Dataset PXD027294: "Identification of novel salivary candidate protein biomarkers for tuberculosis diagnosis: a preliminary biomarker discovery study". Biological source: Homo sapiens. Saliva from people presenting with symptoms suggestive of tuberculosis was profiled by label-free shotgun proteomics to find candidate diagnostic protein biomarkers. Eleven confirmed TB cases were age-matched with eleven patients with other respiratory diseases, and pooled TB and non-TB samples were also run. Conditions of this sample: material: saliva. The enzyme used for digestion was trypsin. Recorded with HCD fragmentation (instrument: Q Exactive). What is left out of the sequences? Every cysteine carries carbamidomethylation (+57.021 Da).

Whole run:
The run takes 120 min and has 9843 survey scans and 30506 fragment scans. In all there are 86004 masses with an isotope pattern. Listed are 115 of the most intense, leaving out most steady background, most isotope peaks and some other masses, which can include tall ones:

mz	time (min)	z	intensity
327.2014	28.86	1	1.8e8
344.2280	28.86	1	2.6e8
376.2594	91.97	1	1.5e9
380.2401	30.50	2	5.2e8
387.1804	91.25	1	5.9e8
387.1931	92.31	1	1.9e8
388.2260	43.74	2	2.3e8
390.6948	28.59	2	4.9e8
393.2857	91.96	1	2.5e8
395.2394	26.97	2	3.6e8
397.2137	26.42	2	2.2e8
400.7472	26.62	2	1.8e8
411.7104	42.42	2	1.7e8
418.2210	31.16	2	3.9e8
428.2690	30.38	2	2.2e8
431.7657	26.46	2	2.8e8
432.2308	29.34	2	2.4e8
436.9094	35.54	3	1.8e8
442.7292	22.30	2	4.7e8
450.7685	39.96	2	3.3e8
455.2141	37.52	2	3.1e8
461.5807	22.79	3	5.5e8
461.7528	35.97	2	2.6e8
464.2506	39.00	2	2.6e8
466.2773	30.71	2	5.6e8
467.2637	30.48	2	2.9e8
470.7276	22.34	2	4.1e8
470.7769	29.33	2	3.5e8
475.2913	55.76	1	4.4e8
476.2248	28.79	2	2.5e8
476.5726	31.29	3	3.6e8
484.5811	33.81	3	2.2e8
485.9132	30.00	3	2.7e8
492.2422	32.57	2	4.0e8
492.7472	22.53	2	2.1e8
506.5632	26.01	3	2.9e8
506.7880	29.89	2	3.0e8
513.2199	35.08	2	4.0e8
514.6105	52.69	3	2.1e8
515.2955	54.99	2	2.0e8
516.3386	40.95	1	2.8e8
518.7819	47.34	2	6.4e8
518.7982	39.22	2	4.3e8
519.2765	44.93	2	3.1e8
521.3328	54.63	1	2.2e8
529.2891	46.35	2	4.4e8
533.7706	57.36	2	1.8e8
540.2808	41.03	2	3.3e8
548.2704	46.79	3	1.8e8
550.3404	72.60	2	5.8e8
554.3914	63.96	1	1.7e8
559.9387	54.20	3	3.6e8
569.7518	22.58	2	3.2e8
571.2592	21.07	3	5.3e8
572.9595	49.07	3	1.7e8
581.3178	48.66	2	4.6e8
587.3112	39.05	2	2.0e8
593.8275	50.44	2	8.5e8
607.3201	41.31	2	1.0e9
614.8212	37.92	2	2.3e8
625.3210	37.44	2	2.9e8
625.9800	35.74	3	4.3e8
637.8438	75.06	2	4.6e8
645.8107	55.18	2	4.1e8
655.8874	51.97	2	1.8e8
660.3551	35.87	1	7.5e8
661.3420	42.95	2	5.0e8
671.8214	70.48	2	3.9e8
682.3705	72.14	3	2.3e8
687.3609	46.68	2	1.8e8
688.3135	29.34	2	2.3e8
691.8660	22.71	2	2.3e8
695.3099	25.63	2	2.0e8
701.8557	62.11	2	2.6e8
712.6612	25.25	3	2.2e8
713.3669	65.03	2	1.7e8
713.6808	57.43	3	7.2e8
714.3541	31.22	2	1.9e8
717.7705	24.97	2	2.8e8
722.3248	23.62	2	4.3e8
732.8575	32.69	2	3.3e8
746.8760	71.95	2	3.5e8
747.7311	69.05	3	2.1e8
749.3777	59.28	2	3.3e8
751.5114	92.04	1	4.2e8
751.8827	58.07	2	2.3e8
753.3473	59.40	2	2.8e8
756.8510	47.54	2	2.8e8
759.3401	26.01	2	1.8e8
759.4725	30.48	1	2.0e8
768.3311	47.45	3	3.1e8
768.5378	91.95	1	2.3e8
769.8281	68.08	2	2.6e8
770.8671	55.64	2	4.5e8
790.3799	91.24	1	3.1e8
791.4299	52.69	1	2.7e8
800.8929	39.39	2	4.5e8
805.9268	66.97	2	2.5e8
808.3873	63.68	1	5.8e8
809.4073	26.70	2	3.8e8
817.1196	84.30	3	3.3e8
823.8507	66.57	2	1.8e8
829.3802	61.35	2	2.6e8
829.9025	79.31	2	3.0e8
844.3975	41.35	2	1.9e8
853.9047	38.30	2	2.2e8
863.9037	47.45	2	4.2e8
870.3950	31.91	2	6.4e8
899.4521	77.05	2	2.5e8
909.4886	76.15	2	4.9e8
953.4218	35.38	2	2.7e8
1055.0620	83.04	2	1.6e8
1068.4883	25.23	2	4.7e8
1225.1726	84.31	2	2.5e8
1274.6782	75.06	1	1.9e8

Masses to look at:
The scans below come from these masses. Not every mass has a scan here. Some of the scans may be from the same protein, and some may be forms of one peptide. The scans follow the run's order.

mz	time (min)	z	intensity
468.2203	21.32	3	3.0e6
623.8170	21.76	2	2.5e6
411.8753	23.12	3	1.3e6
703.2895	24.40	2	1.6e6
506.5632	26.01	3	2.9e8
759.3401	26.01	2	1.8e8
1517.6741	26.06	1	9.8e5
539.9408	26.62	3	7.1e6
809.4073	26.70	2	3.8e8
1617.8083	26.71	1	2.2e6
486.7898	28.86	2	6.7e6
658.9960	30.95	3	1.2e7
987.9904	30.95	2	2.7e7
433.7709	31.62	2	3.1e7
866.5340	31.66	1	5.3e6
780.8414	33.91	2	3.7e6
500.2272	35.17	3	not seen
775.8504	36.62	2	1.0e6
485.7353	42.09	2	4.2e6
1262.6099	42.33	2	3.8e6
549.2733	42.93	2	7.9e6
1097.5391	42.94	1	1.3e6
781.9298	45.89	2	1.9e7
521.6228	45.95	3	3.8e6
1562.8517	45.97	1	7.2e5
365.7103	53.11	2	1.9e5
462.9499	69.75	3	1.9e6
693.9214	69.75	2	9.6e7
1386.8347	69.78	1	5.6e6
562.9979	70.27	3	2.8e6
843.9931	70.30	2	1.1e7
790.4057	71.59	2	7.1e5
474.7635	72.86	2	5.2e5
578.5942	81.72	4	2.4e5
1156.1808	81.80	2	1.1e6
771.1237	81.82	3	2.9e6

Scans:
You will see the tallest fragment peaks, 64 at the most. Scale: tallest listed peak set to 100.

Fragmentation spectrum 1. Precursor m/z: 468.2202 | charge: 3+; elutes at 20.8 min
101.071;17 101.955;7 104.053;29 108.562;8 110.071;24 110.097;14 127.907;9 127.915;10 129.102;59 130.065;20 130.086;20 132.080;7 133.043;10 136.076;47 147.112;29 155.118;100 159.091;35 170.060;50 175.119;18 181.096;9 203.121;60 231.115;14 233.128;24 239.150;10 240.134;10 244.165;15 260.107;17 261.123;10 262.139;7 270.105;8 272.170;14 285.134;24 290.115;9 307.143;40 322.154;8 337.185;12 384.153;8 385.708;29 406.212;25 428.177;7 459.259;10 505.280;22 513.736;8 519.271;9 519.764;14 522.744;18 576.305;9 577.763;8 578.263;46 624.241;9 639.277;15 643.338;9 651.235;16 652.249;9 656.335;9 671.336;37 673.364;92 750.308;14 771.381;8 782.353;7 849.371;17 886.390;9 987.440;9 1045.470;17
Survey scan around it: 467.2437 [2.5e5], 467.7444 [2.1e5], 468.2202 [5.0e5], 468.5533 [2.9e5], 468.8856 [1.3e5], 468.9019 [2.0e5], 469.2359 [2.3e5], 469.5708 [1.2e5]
Assignment: VMQGTDEHVVCK (confidence 99%)
Ions assigned: 101.07: immonium Q | 104.05: immonium M | 110.07: immonium H | 129.10: y1-H2O | 130.09: y1-NH3 | 133.04: immonium C(cam) | 147.11: y1 | 203.12: a2 | 231.12: b2 | 290.12: y2-NH3 | 307.14: y2 | 406.21: y3 | 505.28: y4 | 513.74: y9-H2O²⁺ | 522.74: y9²⁺ | 577.76: y10-H2O²⁺ | 578.26: y10-NH3²⁺ | 771.38: y6

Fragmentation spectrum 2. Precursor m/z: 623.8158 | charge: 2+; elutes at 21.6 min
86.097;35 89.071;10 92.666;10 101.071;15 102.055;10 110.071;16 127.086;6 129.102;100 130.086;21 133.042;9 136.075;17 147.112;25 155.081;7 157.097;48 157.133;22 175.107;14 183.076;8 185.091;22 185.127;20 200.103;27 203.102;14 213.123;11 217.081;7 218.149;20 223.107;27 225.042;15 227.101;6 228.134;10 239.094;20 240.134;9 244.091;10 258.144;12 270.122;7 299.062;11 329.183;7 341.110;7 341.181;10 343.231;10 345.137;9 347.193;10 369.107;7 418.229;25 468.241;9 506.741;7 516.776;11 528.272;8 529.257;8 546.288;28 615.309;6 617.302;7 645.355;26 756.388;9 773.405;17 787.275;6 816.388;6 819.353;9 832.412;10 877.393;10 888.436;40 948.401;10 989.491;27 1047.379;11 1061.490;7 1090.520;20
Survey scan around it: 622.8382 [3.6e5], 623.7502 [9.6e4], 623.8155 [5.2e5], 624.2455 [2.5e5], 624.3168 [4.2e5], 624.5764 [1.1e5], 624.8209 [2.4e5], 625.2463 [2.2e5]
Assignment: GVTTDQVQAEAK (confidence 99%)
Ions assigned: 101.07: immonium Q | 102.06: immonium E | 129.10: a2 | 130.09: y1-NH3 | 147.11: y1 | 157.10: b2 | 175.11: internal TT-CO | 185.09: internal TT-H2O | 200.10: internal QA | 203.10: internal TT | 217.08: internal TD | 218.15: y2 | 228.13: internal QV | 240.13: b3-H2O | 244.09: internal DQ | 258.14: b3 | 329.18: y3-H2O | 341.18: b4-H2O | 345.14: internal TDQ | 347.19: y3 | 418.23: y4 | 528.27: y5-H2O | 529.26: y5-NH3 | 546.29: y5 | 615.31: precursor-NH3²⁺ | 645.36: y6 | 756.39: y7-NH3 | 773.41: y7 | 888.44: y8 | 989.49: y9 | 1090.52: y10

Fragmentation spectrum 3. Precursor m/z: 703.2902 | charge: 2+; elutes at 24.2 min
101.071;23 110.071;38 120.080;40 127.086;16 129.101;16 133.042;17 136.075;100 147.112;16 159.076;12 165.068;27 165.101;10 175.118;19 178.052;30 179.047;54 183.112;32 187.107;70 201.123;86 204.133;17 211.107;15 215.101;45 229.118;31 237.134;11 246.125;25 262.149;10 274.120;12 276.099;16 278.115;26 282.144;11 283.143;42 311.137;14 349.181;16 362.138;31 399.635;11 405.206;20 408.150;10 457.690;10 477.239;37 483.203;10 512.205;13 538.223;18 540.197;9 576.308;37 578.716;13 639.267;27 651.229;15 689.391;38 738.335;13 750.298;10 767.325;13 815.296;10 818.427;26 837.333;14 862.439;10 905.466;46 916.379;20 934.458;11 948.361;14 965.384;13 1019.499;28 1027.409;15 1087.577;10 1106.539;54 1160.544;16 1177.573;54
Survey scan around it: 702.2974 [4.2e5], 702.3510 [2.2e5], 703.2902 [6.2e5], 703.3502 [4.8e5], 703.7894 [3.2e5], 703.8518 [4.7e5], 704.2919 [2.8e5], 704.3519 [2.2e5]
Assignment: DVM(+15.99)QGTDEHVVC (confidence 75%)
Ions assigned: 101.07: immonium Q | 110.07: immonium H | 133.04: immonium C(cam) | 179.05: y1 | 187.11: a2 | 215.10: b2 | 278.12: y2 | 362.14: b3 | 916.38: y8 | 965.38: b9-CH4SO | 1027.41: y9-NH3

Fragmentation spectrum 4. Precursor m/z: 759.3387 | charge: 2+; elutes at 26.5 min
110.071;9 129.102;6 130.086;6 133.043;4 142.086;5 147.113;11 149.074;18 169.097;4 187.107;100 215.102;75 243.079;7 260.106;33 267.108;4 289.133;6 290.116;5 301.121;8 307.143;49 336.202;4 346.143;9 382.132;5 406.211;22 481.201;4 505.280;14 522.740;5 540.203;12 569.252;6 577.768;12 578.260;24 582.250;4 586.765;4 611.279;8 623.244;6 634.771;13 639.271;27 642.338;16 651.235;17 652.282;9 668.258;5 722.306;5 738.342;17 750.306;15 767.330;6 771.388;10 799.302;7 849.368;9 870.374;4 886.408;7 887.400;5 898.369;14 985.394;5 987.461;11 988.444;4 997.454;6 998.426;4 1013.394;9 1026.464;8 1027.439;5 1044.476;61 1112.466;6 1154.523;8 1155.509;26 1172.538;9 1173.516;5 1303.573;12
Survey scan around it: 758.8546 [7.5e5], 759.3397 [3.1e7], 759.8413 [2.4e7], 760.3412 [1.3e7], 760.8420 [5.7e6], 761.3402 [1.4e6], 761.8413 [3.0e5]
Compared with scan 1, this peptide measures about 115.02 Da heavier. Shared peaks include that scan's y1, y2, y3, y4, y6 and y9²⁺. Moved by the same mass: that scan's b2 to 346.14 (b3 here).
Assignment: DVMQGTDEHVVCK (confidence 99%)
Ions assigned: 110.07: immonium H | 129.10: y1-H2O | 130.09: y1-NH3 | 133.04: immonium C(cam) | 147.11: y1 | 187.11: a2 | 215.10: b2 | 260.11: internal MQ | 267.11: internal EH | 289.13: y2-H2O | 290.12: y2-NH3 | 307.14: y2 | 336.20: internal HVV | 346.14: b3 | 382.13: internal DEH | 406.21: y3 | 481.20: internal DEHV | 505.28: y4 | 522.74: y9²⁺ | 577.77: y10-H2O²⁺ | 578.26: y10-NH3²⁺ | 642.34: y5 | 771.39: y6 | 886.41: y7 | 987.46: y8 | 1013.39: b9 | 1026.46: y9-H2O | 1044.48: y9 | 1112.47: b10 | 1154.52: y10-H2O | 1155.51: y10-NH3 | 1172.54: y10 | 1303.57: y11

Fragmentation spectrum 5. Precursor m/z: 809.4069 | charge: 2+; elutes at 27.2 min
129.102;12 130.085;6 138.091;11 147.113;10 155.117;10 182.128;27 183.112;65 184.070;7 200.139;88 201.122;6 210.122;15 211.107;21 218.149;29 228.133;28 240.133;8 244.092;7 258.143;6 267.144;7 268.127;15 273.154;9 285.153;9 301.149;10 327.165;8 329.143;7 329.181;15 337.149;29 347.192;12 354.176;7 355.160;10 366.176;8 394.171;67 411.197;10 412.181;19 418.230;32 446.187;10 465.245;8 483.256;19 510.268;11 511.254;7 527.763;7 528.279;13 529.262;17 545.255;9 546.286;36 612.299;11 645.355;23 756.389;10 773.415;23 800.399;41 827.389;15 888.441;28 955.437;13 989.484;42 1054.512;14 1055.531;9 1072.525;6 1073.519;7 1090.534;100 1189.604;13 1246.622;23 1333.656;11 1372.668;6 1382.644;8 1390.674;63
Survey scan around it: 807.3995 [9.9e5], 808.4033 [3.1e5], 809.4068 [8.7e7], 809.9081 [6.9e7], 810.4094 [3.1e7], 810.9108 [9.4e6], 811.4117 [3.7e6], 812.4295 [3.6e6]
Relative to scan 2, the neutral mass is about 371.18 Da heavier. Shared peaks include scan 2's y3, y4, y5, y6, y7, y8, y9 and y10. Shifted by that mass: scan 2's b2 to 528.28 (b6 here).
Assignment: QVGSGVTTDQVQAEAK (confidence 99%)
Ions assigned: 129.10: y1-H2O | 130.09: y1-NH3 | 147.11: y1 | 200.14: a2 | 201.12: y2-NH3 | 210.12: b2-H2O | 211.11: b2-NH3 | 218.15: y2 | 228.13: b2 | 240.13: internal GVT-H2O | 244.09: internal DQ | 258.14: internal GVT | 267.14: b3-H2O | 268.13: b3-NH3 | 285.15: b3 | 301.15: internal VGSG | 329.14: internal QAE | 329.18: y3-H2O | 347.19: y3 | 354.18: b4-H2O | 355.16: b4-NH3 | 411.20: b5-H2O | 412.18: b5-NH3 | 418.23: y4 | 446.19: internal TTDQ | 510.27: b6-H2O | 511.25: b6-NH3 | 528.28: b6 | 529.26: y5-NH3 | 546.29: y5 | 612.30: b7-NH3 | 645.36: y6 | 756.39: y7-NH3 | 773.42: y7 | 800.40: precursor-H2O²⁺ | 827.39: b9-H2O | 888.44: y8 | 955.44: b10-H2O | 989.48: y9 | 1054.51: b11-H2O | 1072.53: b11 | 1073.52: y10-NH3 | 1090.53: y10 | 1189.60: y11 | 1246.62: y12 | 1333.66: y13 | 1372.67: y14-H2O | 1382.64: b14-H2O | 1390.67: y14

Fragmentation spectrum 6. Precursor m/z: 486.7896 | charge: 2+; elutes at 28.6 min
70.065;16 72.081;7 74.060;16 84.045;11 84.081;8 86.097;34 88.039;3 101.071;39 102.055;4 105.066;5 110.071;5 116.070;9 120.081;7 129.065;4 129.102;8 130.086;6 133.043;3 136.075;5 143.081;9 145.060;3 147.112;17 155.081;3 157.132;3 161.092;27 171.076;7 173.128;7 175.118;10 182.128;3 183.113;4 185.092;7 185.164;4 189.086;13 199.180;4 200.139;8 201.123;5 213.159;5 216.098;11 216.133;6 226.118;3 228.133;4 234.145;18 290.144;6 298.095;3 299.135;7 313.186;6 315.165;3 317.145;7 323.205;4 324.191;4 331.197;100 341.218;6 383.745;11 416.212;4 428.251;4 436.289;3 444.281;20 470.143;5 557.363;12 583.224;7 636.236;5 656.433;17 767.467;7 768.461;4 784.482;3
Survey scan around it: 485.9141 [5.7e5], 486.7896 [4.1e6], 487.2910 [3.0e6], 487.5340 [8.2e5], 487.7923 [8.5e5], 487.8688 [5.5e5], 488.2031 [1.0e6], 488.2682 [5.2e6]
Assignment: TSQVLLPSK (confidence 99%)
Ions assigned: 70.07: immonium P | 72.08: immonium V | 74.06: a1 | 84.05: immonium Q-NH3 | 84.08: immonium K-NH3 | 86.10: immonium L/I | 101.07: immonium Q | 129.10: y1-H2O | 130.09: y1-NH3 | 147.11: y1 | 161.09: a2 | 171.08: b2-H2O | 185.09: internal PS | 185.16: internal VL-CO | 189.09: b2 | 200.14: internal QV-CO | 213.16: internal VL | 216.10: internal SQ | 216.13: y2-H2O | 228.13: internal QV | 234.15: y2 | 299.14: b3-H2O | 313.19: y3-H2O | 315.17: internal SQV | 317.15: b3 | 331.20: y3 | 341.22: internal QVL | 383.75: y7-H2O²⁺ | 416.21: b4 | 428.25: internal SQVL | 444.28: y4 | 557.36: y5 | 656.43: y6 | 767.47: y7-NH3

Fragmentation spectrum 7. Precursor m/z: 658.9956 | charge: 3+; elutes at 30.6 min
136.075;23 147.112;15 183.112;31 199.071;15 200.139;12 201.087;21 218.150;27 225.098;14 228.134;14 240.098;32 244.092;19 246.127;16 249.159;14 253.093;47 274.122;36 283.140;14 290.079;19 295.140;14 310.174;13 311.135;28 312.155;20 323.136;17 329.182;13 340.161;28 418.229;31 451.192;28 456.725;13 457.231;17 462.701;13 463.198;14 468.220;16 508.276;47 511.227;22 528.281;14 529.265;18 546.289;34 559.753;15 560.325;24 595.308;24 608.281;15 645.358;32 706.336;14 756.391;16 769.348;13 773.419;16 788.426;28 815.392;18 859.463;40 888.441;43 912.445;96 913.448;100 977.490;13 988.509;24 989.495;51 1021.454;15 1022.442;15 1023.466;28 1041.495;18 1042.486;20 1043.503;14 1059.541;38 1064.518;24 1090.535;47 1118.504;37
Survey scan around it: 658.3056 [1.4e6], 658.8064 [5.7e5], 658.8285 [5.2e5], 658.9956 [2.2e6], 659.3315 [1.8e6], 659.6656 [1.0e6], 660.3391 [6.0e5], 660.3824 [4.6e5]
Compared with scan 5, the neutral mass is about 357.17 Da heavier. The peaks in common include scan 5's y2, y4, y5, y6, y7, y8, y9 and y10.
Assignment: EGK(+43.01)QVGSGVTTDQVQAEAK (confidence 90%)
Ions assigned: 147.11: y1 | 200.14: y2-H2O | 218.15: y2 | 329.18: y3-H2O | 340.16: b3-H2O | 418.23: y4 | 468.22: b4-H2O | 528.28: y5-H2O | 529.27: y5-NH3 | 546.29: y5 | 595.31: y11²⁺ | 645.36: y6 | 706.34: b14-H2O²⁺ | 756.39: y7-NH3 | 769.35: b8-NH3 | 773.42: y7 | 888.44: y8 | 989.50: y9 | 1090.54: y10

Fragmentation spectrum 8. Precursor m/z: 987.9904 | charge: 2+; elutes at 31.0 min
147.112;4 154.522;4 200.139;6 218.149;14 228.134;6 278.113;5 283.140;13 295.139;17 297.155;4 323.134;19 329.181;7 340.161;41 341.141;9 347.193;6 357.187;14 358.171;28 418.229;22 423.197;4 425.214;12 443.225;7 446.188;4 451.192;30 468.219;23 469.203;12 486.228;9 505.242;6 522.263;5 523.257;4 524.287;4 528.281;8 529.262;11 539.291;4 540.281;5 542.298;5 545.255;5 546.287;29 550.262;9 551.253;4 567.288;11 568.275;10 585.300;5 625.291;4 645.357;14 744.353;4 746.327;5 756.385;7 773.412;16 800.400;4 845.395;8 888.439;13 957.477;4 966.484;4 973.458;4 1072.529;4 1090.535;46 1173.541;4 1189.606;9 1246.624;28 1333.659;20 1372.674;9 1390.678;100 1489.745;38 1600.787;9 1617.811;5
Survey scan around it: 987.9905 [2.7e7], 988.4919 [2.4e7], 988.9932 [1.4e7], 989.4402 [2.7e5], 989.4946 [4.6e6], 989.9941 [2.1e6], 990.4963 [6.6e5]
The same neutral mass as scan 7, at another charge and at about the same time. Recurring here: scan 7's y1, y2, y4, y5, y6, y7, y8 and y10.
Assignment: EGK(+43.01)QVGSGVTTDQVQAEAK (confidence 90%)
Ions assigned: 147.11: y1 | 200.14: y2-H2O | 218.15: y2 | 228.13: internal QV | 329.18: y3-H2O | 340.16: b3-H2O | 341.14: b3-NH3 | 347.19: y3 | 357.19: internal GK(+43.01)Q | 358.17: b3 | 418.23: y4 | 443.23: b9²⁺ | 446.19: internal TTDQ | 468.22: b4-H2O | 469.20: b4-NH3 | 486.23: b4 | 528.28: y5-H2O | 529.26: y5-NH3 | 546.29: y5 | 567.29: b5-H2O | 568.28: b5-NH3 | 585.30: b5 | 625.29: b6-NH3 | 645.36: y6 | 756.39: y7-NH3 | 773.41: y7 | 800.40: y16-H2O²⁺ | 888.44: y8 | 1072.53: y10-H2O | 1090.54: y10 | 1189.61: y11 | 1246.62: y12 | 1333.66: y13 | 1372.67: y14-H2O | 1390.68: y14 | 1489.75: y15 | 1600.79: y16-NH3 | 1617.81: y16

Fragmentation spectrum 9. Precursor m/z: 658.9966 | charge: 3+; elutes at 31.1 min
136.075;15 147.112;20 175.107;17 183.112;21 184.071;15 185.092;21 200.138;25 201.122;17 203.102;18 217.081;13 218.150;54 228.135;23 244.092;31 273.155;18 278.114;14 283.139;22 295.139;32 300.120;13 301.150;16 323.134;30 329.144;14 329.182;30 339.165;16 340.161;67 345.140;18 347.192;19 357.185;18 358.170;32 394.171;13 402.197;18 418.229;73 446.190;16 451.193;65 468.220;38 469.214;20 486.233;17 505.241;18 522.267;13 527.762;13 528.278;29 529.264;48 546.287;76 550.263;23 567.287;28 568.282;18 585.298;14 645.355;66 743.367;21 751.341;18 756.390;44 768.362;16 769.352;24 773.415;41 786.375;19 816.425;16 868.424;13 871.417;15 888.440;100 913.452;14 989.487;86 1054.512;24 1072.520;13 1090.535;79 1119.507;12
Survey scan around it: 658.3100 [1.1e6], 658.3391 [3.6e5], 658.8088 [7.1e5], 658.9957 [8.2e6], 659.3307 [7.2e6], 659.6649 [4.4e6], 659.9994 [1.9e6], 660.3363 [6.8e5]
Same neutral mass as scan 8, at another charge and at about the same time. Recurring here: scan 8's y2, y3, y4, y5, y6, y7, y8 and y10.
Assignment: EGK(+43.01)QVGSGVTTDQVQAEAK (confidence 65%); else (+43.01)-EGKQVGSGVTTDQVQAEAK (confidence 25%)
Same sequence; the site is what is uncertain.
Ions assigned (top candidate): 147.11: y1 | 175.11: internal TT-CO | 185.09: internal TT-H2O | 200.14: y2-H2O | 201.12: y2-NH3 | 203.10: internal TT | 217.08: internal TD | 218.15: y2 | 228.14: internal QV | 244.09: internal DQ | 301.15: internal VGSG | 329.14: internal QAE | 329.18: y3-H2O | 340.16: b3-H2O | 345.14: internal TDQ | 347.19: y3 | 357.19: internal GK(+43.01)Q | 358.17: b3 | 418.23: y4 | 446.19: internal TTDQ | 468.22: b4-H2O | 486.23: b4 | 528.28: y5-H2O | 529.26: y5-NH3 | 546.29: y5 | 567.29: b5-H2O | 585.30: b5 | 645.36: y6 | 756.39: y7-NH3 | 768.36: b8-H2O | 769.35: b8-NH3 | 773.42: y7 | 786.38: b8 | 871.42: y8-NH3 | 888.44: y8 | 989.49: y9 | 1072.52: y10-H2O | 1090.54: y10

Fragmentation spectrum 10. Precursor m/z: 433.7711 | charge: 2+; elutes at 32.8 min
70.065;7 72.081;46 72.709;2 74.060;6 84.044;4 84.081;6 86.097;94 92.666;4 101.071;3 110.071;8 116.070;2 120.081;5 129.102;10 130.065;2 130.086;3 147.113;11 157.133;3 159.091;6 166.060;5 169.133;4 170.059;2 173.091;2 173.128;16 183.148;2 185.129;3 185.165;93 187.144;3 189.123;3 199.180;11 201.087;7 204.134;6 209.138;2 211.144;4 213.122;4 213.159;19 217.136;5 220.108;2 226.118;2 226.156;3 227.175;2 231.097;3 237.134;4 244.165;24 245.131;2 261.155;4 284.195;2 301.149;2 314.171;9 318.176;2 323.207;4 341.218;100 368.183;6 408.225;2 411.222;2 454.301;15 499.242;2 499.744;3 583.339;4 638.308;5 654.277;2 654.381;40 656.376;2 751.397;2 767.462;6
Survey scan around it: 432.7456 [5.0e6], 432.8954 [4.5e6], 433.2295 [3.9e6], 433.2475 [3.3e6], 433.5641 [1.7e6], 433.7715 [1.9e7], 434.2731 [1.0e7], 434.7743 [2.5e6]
Assignment: VIAELPPK (confidence 99%)
Ions assigned: 70.07: immonium P | 72.08: immonium V | 84.04: immonium E-H2O | 84.08: immonium K-NH3 | 86.10: immonium L/I | 129.10: y1-H2O | 130.09: y1-NH3 | 147.11: y1 | 157.13: internal IA-CO | 173.09: internal AE-CO | 183.15: internal LP-CO | 185.13: internal IA | 185.17: a2 | 201.09: internal AE | 211.14: internal LP | 213.16: b2 | 226.16: y2-H2O | 244.17: y2 | 284.20: b3 | 314.17: internal IAE | 323.21: y3-H2O | 341.22: y3 | 411.22: internal AELP | 454.30: y4 | 583.34: y5 | 654.38: y6 | 767.46: y7

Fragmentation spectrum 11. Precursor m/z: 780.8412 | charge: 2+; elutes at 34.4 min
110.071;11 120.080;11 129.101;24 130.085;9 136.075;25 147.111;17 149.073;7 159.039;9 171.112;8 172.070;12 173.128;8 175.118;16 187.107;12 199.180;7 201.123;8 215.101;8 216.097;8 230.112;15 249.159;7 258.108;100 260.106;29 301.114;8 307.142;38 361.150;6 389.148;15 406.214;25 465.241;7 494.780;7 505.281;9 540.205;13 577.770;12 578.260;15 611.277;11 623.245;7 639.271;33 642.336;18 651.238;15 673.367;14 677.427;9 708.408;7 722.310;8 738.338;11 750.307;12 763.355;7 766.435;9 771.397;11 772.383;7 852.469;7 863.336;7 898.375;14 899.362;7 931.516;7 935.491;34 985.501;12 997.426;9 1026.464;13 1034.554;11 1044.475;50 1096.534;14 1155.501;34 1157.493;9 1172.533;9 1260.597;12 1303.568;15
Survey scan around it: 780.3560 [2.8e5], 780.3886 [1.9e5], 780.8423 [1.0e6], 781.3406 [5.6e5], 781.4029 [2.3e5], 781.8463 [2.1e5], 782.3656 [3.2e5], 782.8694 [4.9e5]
Against scan 4, this peptide measures about 43.00 Da heavier. Shared peaks include that scan's y1, y2, y3, y4, y5, y9, y10 and y11. Moved by the same mass: that scan's b2 to 258.11, b3 to 389.15.
Assignment: (+43.01)-DVMQGTDEHVVCK (confidence 90%)
Ions assigned: 110.07: immonium H | 129.10: y1-H2O | 130.09: y1-NH3 | 147.11: y1 | 159.04: b1 | 230.11: a2 | 258.11: b2 | 260.11: internal MQ | 307.14: y2 | 361.15: a3 | 389.15: b3 | 406.21: y3 | 465.24: internal EHVV | 505.28: y4 | 577.77: y10-H2O²⁺ | 578.26: y10-NH3²⁺ | 642.34: y5 | 1026.46: y9-H2O | 1044.48: y9 | 1155.50: y10-NH3 | 1172.53: y10 | 1303.57: y11

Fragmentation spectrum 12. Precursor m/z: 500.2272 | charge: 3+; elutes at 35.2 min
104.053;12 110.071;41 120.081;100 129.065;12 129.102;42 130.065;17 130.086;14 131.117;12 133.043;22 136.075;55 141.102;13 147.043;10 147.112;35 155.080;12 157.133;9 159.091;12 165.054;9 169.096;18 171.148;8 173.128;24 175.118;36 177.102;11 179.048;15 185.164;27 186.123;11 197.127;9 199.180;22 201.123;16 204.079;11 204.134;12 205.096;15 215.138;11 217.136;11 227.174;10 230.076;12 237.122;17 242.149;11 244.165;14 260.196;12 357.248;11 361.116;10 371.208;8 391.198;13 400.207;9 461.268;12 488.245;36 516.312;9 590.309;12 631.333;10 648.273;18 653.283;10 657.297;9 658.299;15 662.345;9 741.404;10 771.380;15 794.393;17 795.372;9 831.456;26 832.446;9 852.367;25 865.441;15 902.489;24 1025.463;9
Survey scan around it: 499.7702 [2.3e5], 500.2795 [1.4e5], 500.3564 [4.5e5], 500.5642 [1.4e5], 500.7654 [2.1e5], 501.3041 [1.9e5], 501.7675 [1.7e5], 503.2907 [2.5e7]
Assignment: NDMLCAGFEEGKK (confidence 99%)
Ions assigned: 104.05: immonium M | 120.08: immonium F | 129.10: y1-H2O | 130.09: y1-NH3 | 133.04: immonium C(cam) | 147.11: y1 | 230.08: b2 | 361.12: b3 | 461.27: y4 | 590.31: y5 | 794.39: y7 | 865.44: y8 | 1025.46: y9

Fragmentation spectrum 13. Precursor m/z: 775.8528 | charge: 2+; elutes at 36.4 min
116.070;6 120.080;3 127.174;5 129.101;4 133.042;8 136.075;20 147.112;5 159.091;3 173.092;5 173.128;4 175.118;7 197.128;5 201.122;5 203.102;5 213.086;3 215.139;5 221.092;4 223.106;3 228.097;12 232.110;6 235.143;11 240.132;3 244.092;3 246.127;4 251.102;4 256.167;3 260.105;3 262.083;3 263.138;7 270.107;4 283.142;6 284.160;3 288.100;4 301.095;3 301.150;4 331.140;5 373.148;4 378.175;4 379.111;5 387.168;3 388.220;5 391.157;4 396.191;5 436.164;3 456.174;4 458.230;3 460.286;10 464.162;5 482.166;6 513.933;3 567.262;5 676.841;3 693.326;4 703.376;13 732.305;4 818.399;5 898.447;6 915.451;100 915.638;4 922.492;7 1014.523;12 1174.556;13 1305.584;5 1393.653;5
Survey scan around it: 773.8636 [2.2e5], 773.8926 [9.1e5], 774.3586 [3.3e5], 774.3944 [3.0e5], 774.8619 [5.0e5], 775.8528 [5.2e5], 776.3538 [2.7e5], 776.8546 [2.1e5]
Assignment: ASSMCVPDQDTAIR (confidence 99%)
Ions assigned: 133.04: immonium C(cam) | 173.09: internal TA | 175.12: y1 | 197.13: internal VP | 213.09: internal PD | 228.10: b3-H2O | 232.11: internal CV-CO | 244.09: internal DQ | 260.11: internal CV | 379.11: internal SMC | 456.17: internal PDQD | 458.23: y8²⁺ | 460.29: y4 | 703.38: y6 | 818.40: y7 | 915.45: y8 | 1014.52: y9 | 1174.56: y10 | 1305.58: y11

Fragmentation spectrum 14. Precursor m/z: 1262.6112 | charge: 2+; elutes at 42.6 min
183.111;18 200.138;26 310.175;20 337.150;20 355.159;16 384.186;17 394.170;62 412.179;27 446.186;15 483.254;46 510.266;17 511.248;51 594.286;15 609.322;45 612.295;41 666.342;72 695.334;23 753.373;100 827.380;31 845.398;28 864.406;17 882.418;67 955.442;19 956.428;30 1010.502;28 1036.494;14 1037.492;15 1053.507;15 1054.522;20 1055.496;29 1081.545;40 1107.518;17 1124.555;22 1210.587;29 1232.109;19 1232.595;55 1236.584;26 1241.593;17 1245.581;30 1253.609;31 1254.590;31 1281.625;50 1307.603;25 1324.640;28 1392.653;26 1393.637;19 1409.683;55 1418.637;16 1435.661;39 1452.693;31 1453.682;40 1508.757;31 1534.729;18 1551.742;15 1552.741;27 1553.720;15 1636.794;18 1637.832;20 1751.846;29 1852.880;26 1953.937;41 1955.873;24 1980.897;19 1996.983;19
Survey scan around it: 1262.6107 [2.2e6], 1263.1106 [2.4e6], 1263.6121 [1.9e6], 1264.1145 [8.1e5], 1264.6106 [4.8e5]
Assignment: unidentified

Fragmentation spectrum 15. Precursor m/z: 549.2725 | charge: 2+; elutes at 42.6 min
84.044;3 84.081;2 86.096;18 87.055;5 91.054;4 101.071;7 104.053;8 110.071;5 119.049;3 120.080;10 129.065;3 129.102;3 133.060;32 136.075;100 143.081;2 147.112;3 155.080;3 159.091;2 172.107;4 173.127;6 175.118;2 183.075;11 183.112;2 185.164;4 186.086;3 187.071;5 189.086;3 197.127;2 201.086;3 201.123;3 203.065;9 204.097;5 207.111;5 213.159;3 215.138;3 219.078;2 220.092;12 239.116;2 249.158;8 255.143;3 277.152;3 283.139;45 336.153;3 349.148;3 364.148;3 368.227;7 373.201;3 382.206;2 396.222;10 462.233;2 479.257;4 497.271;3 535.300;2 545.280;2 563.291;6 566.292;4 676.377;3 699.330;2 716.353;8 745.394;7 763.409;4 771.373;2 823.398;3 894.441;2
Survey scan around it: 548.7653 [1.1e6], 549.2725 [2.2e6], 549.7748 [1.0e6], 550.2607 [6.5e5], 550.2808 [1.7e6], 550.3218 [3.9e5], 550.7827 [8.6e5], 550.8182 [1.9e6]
Assignment: HTGPGILSMAN (confidence 98%)
Ions assigned: 86.10: immonium L/I | 87.06: immonium N | 104.05: immonium M | 110.07: immonium H | 133.06: y1 | 186.09: y2-H2O | 187.07: y2-NH3 | 204.10: y2 | 239.12: b2 | 373.20: b8-H2O²⁺ | 382.21: b8²⁺ | 535.30: a6 | 545.28: b6-H2O | 563.29: b6 | 676.38: b7 | 745.39: b8-H2O | 763.41: b8 | 894.44: b9

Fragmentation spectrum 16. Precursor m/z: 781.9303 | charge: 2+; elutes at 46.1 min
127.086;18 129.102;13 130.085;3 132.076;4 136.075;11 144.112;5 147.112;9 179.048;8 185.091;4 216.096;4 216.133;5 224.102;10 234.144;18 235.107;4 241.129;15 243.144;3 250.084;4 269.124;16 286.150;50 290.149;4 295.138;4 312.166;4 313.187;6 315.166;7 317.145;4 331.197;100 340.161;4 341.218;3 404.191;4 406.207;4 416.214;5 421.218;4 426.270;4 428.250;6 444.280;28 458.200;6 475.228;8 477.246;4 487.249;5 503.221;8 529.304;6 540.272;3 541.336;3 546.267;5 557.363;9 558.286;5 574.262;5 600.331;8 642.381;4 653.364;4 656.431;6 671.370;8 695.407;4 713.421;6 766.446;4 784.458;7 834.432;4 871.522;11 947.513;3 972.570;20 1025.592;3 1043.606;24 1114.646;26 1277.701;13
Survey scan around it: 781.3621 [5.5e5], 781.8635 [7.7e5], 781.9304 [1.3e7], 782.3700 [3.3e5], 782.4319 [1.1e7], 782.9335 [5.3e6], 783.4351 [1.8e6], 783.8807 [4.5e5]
Compared with scan 6, this peptide measures about 590.28 Da heavier. Shared peaks include scan 6's y1, y2, y3, y4, y5 and y6.
Assignment: GGK(+43.01)YAATSQVLLPSK (confidence 90%)
Ions assigned: 129.10: y1-H2O | 130.09: y1-NH3 | 136.08: immonium Y | 147.11: y1 | 185.09: internal PS | 216.10: internal SQ | 216.13: y2-H2O | 234.14: y2 | 235.11: internal YA | 269.12: b3-NH3 | 286.15: b3 | 313.19: y3-H2O | 315.17: internal SQV | 317.15: internal TSQ | 331.20: y3 | 341.22: internal QVL | 406.21: internal K(+43.01)YA | 416.21: internal TSQV | 426.27: y4-H2O | 428.25: internal SQVL | 444.28: y4 | 477.25: internal K(+43.01)YAA | 503.22: b5-NH3 | 557.36: y5 | 574.26: b6-NH3 | 656.43: y6 | 871.52: y8 | 972.57: y9 | 1025.59: y10-H2O | 1043.61: y10 | 1114.65: y11 | 1277.70: y12

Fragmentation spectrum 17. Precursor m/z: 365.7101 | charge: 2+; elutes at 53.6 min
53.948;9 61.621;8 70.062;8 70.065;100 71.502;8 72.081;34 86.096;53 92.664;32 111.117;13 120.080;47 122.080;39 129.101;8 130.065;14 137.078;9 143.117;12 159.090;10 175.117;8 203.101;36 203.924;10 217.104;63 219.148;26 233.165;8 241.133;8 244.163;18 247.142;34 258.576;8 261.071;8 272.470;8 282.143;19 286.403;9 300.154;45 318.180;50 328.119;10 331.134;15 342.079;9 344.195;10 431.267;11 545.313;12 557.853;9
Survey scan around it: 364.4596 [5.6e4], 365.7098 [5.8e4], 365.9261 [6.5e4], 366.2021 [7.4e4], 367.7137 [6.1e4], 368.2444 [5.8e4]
Assignment: VFAIPPS (confidence 80%)
Ions assigned: 70.07: immonium P | 72.08: immonium V | 86.10: immonium L/I | 120.08: immonium F | 203.10: y2 | 219.15: a2 | 247.14: b2 | 282.14: y3-H2O | 300.15: y3 | 318.18: b3 | 431.27: b4

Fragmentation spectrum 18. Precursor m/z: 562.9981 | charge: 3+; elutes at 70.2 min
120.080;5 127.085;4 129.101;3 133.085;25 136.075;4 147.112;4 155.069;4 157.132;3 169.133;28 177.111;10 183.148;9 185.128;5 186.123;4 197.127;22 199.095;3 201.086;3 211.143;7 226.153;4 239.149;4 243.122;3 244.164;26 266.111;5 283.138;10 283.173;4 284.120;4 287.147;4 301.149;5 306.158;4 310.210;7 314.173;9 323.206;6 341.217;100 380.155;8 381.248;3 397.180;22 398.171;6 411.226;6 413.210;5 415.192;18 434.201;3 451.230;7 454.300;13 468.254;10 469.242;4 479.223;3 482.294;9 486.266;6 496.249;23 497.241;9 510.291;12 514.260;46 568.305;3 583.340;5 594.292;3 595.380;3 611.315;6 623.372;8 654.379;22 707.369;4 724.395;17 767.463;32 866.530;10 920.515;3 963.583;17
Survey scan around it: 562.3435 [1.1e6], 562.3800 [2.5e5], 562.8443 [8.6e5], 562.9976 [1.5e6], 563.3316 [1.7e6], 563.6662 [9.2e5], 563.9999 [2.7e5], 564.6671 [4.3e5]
Compared with scan 10, this peptide measures about 820.44 Da heavier. The peaks in common include scan 10's y1, y2, y3, y4, y5, y6 and y7.
Assignment: (+43.01)-EKNVPLPVIAELPPK (confidence 85%); else EK(+43.01)NVPLPVIAELPPK (confidence 5%)
Same sequence; the site is what is uncertain.
Ions assigned (top candidate): 129.10: y1-H2O | 147.11: y1 | 157.13: internal IA-CO | 169.13: internal VP-CO | 183.15: internal PL-CO | 185.13: internal IA | 197.13: internal VP | 199.10: b3-H2O²⁺ | 201.09: internal AE | 211.14: internal PL | 226.15: y2-H2O | 244.16: y2 | 283.14: b2-H2O | 283.17: y5-H2O²⁺ | 284.12: b2-NH3 | 301.15: b2 | 306.16: b5²⁺ | 310.21: internal VPL | 323.21: y3-H2O | 341.22: y3 | 381.25: internal PVIA | 397.18: b3-H2O | 411.23: b7²⁺ | 415.19: b3 | 454.30: y4 | 482.29: y9²⁺ | 486.27: a4 | 496.25: b4-H2O | 510.29: internal PVIAE | 514.26: b4 | 583.34: y5 | 611.32: b5 | 623.37: internal PVIAEL | 654.38: y6 | 707.37: b6-NH3 | 724.40: b6 | 767.46: y7 | 866.53: y8 | 920.52: b8 | 963.58: y9

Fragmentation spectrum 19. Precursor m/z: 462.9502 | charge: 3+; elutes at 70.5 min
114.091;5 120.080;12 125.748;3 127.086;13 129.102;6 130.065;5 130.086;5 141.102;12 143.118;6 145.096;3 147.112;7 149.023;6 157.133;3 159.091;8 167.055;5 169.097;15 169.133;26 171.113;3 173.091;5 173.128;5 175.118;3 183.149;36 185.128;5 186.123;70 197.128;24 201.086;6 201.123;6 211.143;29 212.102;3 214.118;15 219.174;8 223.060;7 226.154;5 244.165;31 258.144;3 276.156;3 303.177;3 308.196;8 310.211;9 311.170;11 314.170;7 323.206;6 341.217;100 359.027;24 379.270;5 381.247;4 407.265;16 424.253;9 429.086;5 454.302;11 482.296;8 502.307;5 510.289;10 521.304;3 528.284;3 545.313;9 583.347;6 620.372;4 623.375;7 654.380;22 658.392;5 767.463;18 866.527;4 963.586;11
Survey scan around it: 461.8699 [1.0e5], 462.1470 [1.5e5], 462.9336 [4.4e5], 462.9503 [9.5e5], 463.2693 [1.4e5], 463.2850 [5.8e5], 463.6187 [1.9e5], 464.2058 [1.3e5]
Against scan 10, this peptide measures about 520.30 Da heavier. The peaks in common include scan 10's y1, y2, y3, y4, y5, y6 and y7.
Assignment: NVPLPVIAELPPK (confidence 99%)
Ions assigned: 129.10: y1-H2O | 130.09: y1-NH3 | 147.11: y1 | 157.13: internal IA-CO | 169.13: internal VP-CO | 171.11: y3²⁺ | 173.09: internal AE-CO | 183.15: internal PL-CO | 185.13: internal IA | 186.12: a2 | 197.13: internal VP | 201.09: internal AE | 211.14: internal PL | 214.12: b2 | 226.15: y2-H2O | 244.17: y2 | 308.20: internal PLP | 310.21: internal VPL | 311.17: b3 | 314.17: internal IAE | 323.21: y3-H2O | 341.22: y3 | 381.25: internal PVIA | 407.27: internal VPLP | 424.25: b4 | 454.30: y4 | 482.30: y9²⁺ | 510.29: internal PVIAE | 521.30: b5 | 583.35: y5 | 620.37: b6 | 623.38: internal PVIAEL | 654.38: y6 | 767.46: y7 | 866.53: y8 | 963.59: y9

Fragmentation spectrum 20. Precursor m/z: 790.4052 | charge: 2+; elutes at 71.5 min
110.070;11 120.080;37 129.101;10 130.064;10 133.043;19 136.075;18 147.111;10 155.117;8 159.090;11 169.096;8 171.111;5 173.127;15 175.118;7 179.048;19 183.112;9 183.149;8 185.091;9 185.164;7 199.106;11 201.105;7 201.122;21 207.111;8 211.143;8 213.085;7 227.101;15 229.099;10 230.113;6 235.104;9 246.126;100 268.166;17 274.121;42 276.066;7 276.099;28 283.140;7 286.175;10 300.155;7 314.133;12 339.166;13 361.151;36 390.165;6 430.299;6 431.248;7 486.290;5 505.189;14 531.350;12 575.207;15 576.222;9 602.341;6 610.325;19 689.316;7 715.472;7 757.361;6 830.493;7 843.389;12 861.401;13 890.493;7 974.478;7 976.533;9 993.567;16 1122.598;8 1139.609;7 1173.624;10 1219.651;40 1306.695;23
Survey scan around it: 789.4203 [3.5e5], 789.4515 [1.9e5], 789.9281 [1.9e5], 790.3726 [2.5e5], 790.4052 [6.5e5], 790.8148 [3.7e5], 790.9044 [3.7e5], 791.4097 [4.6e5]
Assignment: CLSPEYDALTALVK (confidence 99%)
Ions assigned: 129.10: y1-H2O | 133.04: a1 | 136.08: immonium Y | 147.11: y1 | 173.13: internal LS-CO | 183.11: internal LS-H2O | 185.09: internal SP | 199.11: internal PE-CO | 201.12: internal LS | 227.10: internal PE | 246.13: a2 | 268.17: internal ALT-H2O | 274.12: b2 | 286.18: internal ALT | 300.16: internal DAL | 314.13: internal SPE | 361.15: b3 | 390.17: internal PEY | 430.30: y4 | 505.19: internal PEYD | 531.35: y5 | 610.33: y11²⁺ | 715.47: y7 | 830.49: y8 | 976.53: y9-NH3 | 993.57: y9 | 1122.60: y10 | 1219.65: y11 | 1306.70: y12

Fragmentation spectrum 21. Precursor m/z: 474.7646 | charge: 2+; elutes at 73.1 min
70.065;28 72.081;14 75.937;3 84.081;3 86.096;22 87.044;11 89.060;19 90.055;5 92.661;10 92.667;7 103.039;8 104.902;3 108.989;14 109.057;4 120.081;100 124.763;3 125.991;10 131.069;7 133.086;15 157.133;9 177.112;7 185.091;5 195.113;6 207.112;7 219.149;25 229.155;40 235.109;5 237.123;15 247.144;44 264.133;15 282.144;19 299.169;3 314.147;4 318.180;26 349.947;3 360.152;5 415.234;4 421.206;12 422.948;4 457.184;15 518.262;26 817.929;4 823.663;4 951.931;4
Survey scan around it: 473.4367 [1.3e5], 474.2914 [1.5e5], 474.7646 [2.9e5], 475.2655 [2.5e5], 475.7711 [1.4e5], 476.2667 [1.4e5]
Assignment: VFAIPPSFA (confidence 99%)
Ions assigned: 70.07: immonium P | 72.08: immonium V | 86.10: immonium L/I | 90.06: y1 | 120.08: immonium F | 185.09: internal PS | 195.11: internal PP | 207.11: internal SF-CO | 219.15: a2 | 235.11: internal SF | 237.12: y2 | 247.14: b2 | 264.13: internal PPS-H2O | 282.14: internal PPS | 318.18: b3 | 421.21: y4 | 518.26: y5

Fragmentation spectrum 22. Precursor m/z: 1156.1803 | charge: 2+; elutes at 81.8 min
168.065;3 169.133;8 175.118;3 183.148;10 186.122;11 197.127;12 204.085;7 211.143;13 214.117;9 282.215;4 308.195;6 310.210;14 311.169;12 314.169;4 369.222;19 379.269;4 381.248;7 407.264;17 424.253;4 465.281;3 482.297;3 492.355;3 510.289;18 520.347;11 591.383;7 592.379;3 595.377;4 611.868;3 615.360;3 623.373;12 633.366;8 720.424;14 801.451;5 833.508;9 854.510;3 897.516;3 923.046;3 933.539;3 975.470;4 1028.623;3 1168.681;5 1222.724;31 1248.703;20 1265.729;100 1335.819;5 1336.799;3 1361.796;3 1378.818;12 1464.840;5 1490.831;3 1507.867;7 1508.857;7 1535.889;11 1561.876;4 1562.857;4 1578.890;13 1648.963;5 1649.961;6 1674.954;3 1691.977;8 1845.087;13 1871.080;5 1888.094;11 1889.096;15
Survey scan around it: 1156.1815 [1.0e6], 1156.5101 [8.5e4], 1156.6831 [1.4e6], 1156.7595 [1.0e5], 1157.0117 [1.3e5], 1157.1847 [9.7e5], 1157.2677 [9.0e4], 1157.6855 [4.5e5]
Assignment: no reliable match

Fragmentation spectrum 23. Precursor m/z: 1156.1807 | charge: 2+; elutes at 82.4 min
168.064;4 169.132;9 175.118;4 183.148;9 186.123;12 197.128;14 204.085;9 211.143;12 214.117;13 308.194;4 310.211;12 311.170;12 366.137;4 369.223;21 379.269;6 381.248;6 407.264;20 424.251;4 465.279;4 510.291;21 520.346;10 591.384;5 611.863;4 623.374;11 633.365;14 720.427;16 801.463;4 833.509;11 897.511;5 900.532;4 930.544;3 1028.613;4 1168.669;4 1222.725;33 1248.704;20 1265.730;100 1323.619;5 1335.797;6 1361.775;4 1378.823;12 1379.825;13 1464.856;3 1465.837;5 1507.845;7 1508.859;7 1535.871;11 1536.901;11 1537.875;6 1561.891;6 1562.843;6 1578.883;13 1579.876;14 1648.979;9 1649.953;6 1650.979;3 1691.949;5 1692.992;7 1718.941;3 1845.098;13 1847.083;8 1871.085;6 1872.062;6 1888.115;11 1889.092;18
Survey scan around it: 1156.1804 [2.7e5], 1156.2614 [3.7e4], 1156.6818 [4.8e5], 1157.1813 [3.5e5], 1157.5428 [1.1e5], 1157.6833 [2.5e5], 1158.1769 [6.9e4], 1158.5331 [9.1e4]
Relative to scan 19, the neutral mass is about 924.52 Da heavier. Recurring here: that scan's b2, b3 and b4. Moved by the same mass, divided by the ion's charge: scan 19's y2 to 1168.67 (y10 here), y3 to 1265.73 (y11 here), y3²⁺ to 633.37 (y11²⁺ here), y4 to 1378.82 (y12 here), y5 to 1507.85 (y13 here).
Assignment: NVPLPVIAELPPK(+43.01)VSVFVPPR (confidence 85%)
Ions assigned: 169.13: internal VP-CO | 175.12: y1 | 183.15: internal PL-CO | 186.12: a2 | 197.13: internal VP | 211.14: internal PL | 214.12: b2 | 308.19: internal PLP | 310.21: internal VPL | 311.17: b3 | 369.22: y3 | 381.25: internal PVIA | 407.26: internal VPLP | 424.25: b4 | 465.28: internal PPK(+43.01)V | 510.29: internal PVIAE | 520.35: internal PLPVI | 591.38: internal PLPVIA | 623.37: internal PVIAEL | 633.37: y11²⁺ | 801.46: y7 | 900.53: y8 | 1028.61: b10-H2O | 1168.67: y10 | 1222.73: b12-H2O | 1248.70: y11-NH3 | 1265.73: y11 | 1361.78: y12-NH3 | 1378.82: y12 | 1379.83: y12 M+1 | 1507.85: y13 | 1508.86: y13 M+1 | 1561.89: y14-NH3 | 1578.88: y14 | 1579.88: y14 M+1 | 1691.95: y15 | 1871.09: y17-NH3 | 1888.12: y17

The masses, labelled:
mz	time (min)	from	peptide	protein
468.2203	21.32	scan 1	VMQGTDEHVVCK	IGHM
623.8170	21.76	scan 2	GVTTDQVQAEAK	IGHM (or a close relative)
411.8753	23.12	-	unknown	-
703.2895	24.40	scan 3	DVM(+15.99)QGTDEHVVC (uncertain)	IGHM, if the peptide is right
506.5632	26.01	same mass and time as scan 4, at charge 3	DVMQGTDEHVVCK	IGHM
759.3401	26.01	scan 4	DVMQGTDEHVVCK	IGHM
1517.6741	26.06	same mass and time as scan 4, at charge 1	DVMQGTDEHVVCK	IGHM
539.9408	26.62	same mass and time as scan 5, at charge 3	QVGSGVTTDQVQAEAK	IGHM (or a close relative)
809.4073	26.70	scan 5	QVGSGVTTDQVQAEAK	IGHM (or a close relative)
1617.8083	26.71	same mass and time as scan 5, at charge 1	QVGSGVTTDQVQAEAK	IGHM (or a close relative)
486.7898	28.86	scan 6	TSQVLLPSK	IGHM (or a close relative)
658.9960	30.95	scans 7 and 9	EGK(+43.01)QVGSGVTTDQVQAEAK	IGHM (or a close relative)
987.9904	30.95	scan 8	EGK(+43.01)QVGSGVTTDQVQAEAK	IGHM (or a close relative)
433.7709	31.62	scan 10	VIAELPPK	IGHM (or a close relative)
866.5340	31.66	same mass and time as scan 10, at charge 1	VIAELPPK	IGHM (or a close relative)
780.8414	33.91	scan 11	(+43.01)-DVMQGTDEHVVCK	IGHM
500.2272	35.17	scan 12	NDMLCAGFEEGKK	PRSS27
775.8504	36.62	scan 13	ASSMCVPDQDTAIR	IGHM (or a close relative)
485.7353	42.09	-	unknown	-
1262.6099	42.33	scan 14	unknown	-
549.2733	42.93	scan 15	HTGPGILSMAN	PPIA (or a close relative)
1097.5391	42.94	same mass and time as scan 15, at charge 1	HTGPGILSMAN	PPIA (or a close relative)
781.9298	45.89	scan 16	GGK(+43.01)YAATSQVLLPSK	IGHM (or a close relative)
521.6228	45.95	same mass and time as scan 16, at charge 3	GGK(+43.01)YAATSQVLLPSK	IGHM (or a close relative)
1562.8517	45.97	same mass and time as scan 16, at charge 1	GGK(+43.01)YAATSQVLLPSK	IGHM (or a close relative)
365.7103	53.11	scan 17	VFAIPPS (uncertain)	IGHM (or a close relative), if the peptide is right
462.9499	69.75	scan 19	NVPLPVIAELPPK	IGHM (or a close relative)
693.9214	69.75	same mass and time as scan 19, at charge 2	NVPLPVIAELPPK	IGHM (or a close relative)
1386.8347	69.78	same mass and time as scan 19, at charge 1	NVPLPVIAELPPK	IGHM (or a close relative)
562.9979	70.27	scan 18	(+43.01)-EKNVPLPVIAELPPK (site uncertain)	IGHM
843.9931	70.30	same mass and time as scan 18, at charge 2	(+43.01)-EKNVPLPVIAELPPK (site uncertain)	IGHM
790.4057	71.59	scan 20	CLSPEYDALTALVK	CTBS
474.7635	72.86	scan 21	VFAIPPSFA	IGHM (or a close relative)
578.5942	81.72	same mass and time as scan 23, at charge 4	NVPLPVIAELPPK(+43.01)VSVFVPPR	IGHM (or a close relative)
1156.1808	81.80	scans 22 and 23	NVPLPVIAELPPK(+43.01)VSVFVPPR	IGHM (or a close relative)
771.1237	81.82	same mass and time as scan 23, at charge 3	NVPLPVIAELPPK(+43.01)VSVFVPPR	IGHM (or a close relative)

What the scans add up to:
- Scans 1, 2, 4, 5, 6, 7, 8, 9, 10, 11, 13, 16, 18, 19, 21 and 23: 13 peptides of Immunoglobulin heavy constant mu (IGHM, P01871). These scans cover residues 62-89, 98-120, 151-169 and 210-232 of its 474 residues. 10 of the peptides could also come from a close relative. Scans 3 and 17 may belong here too.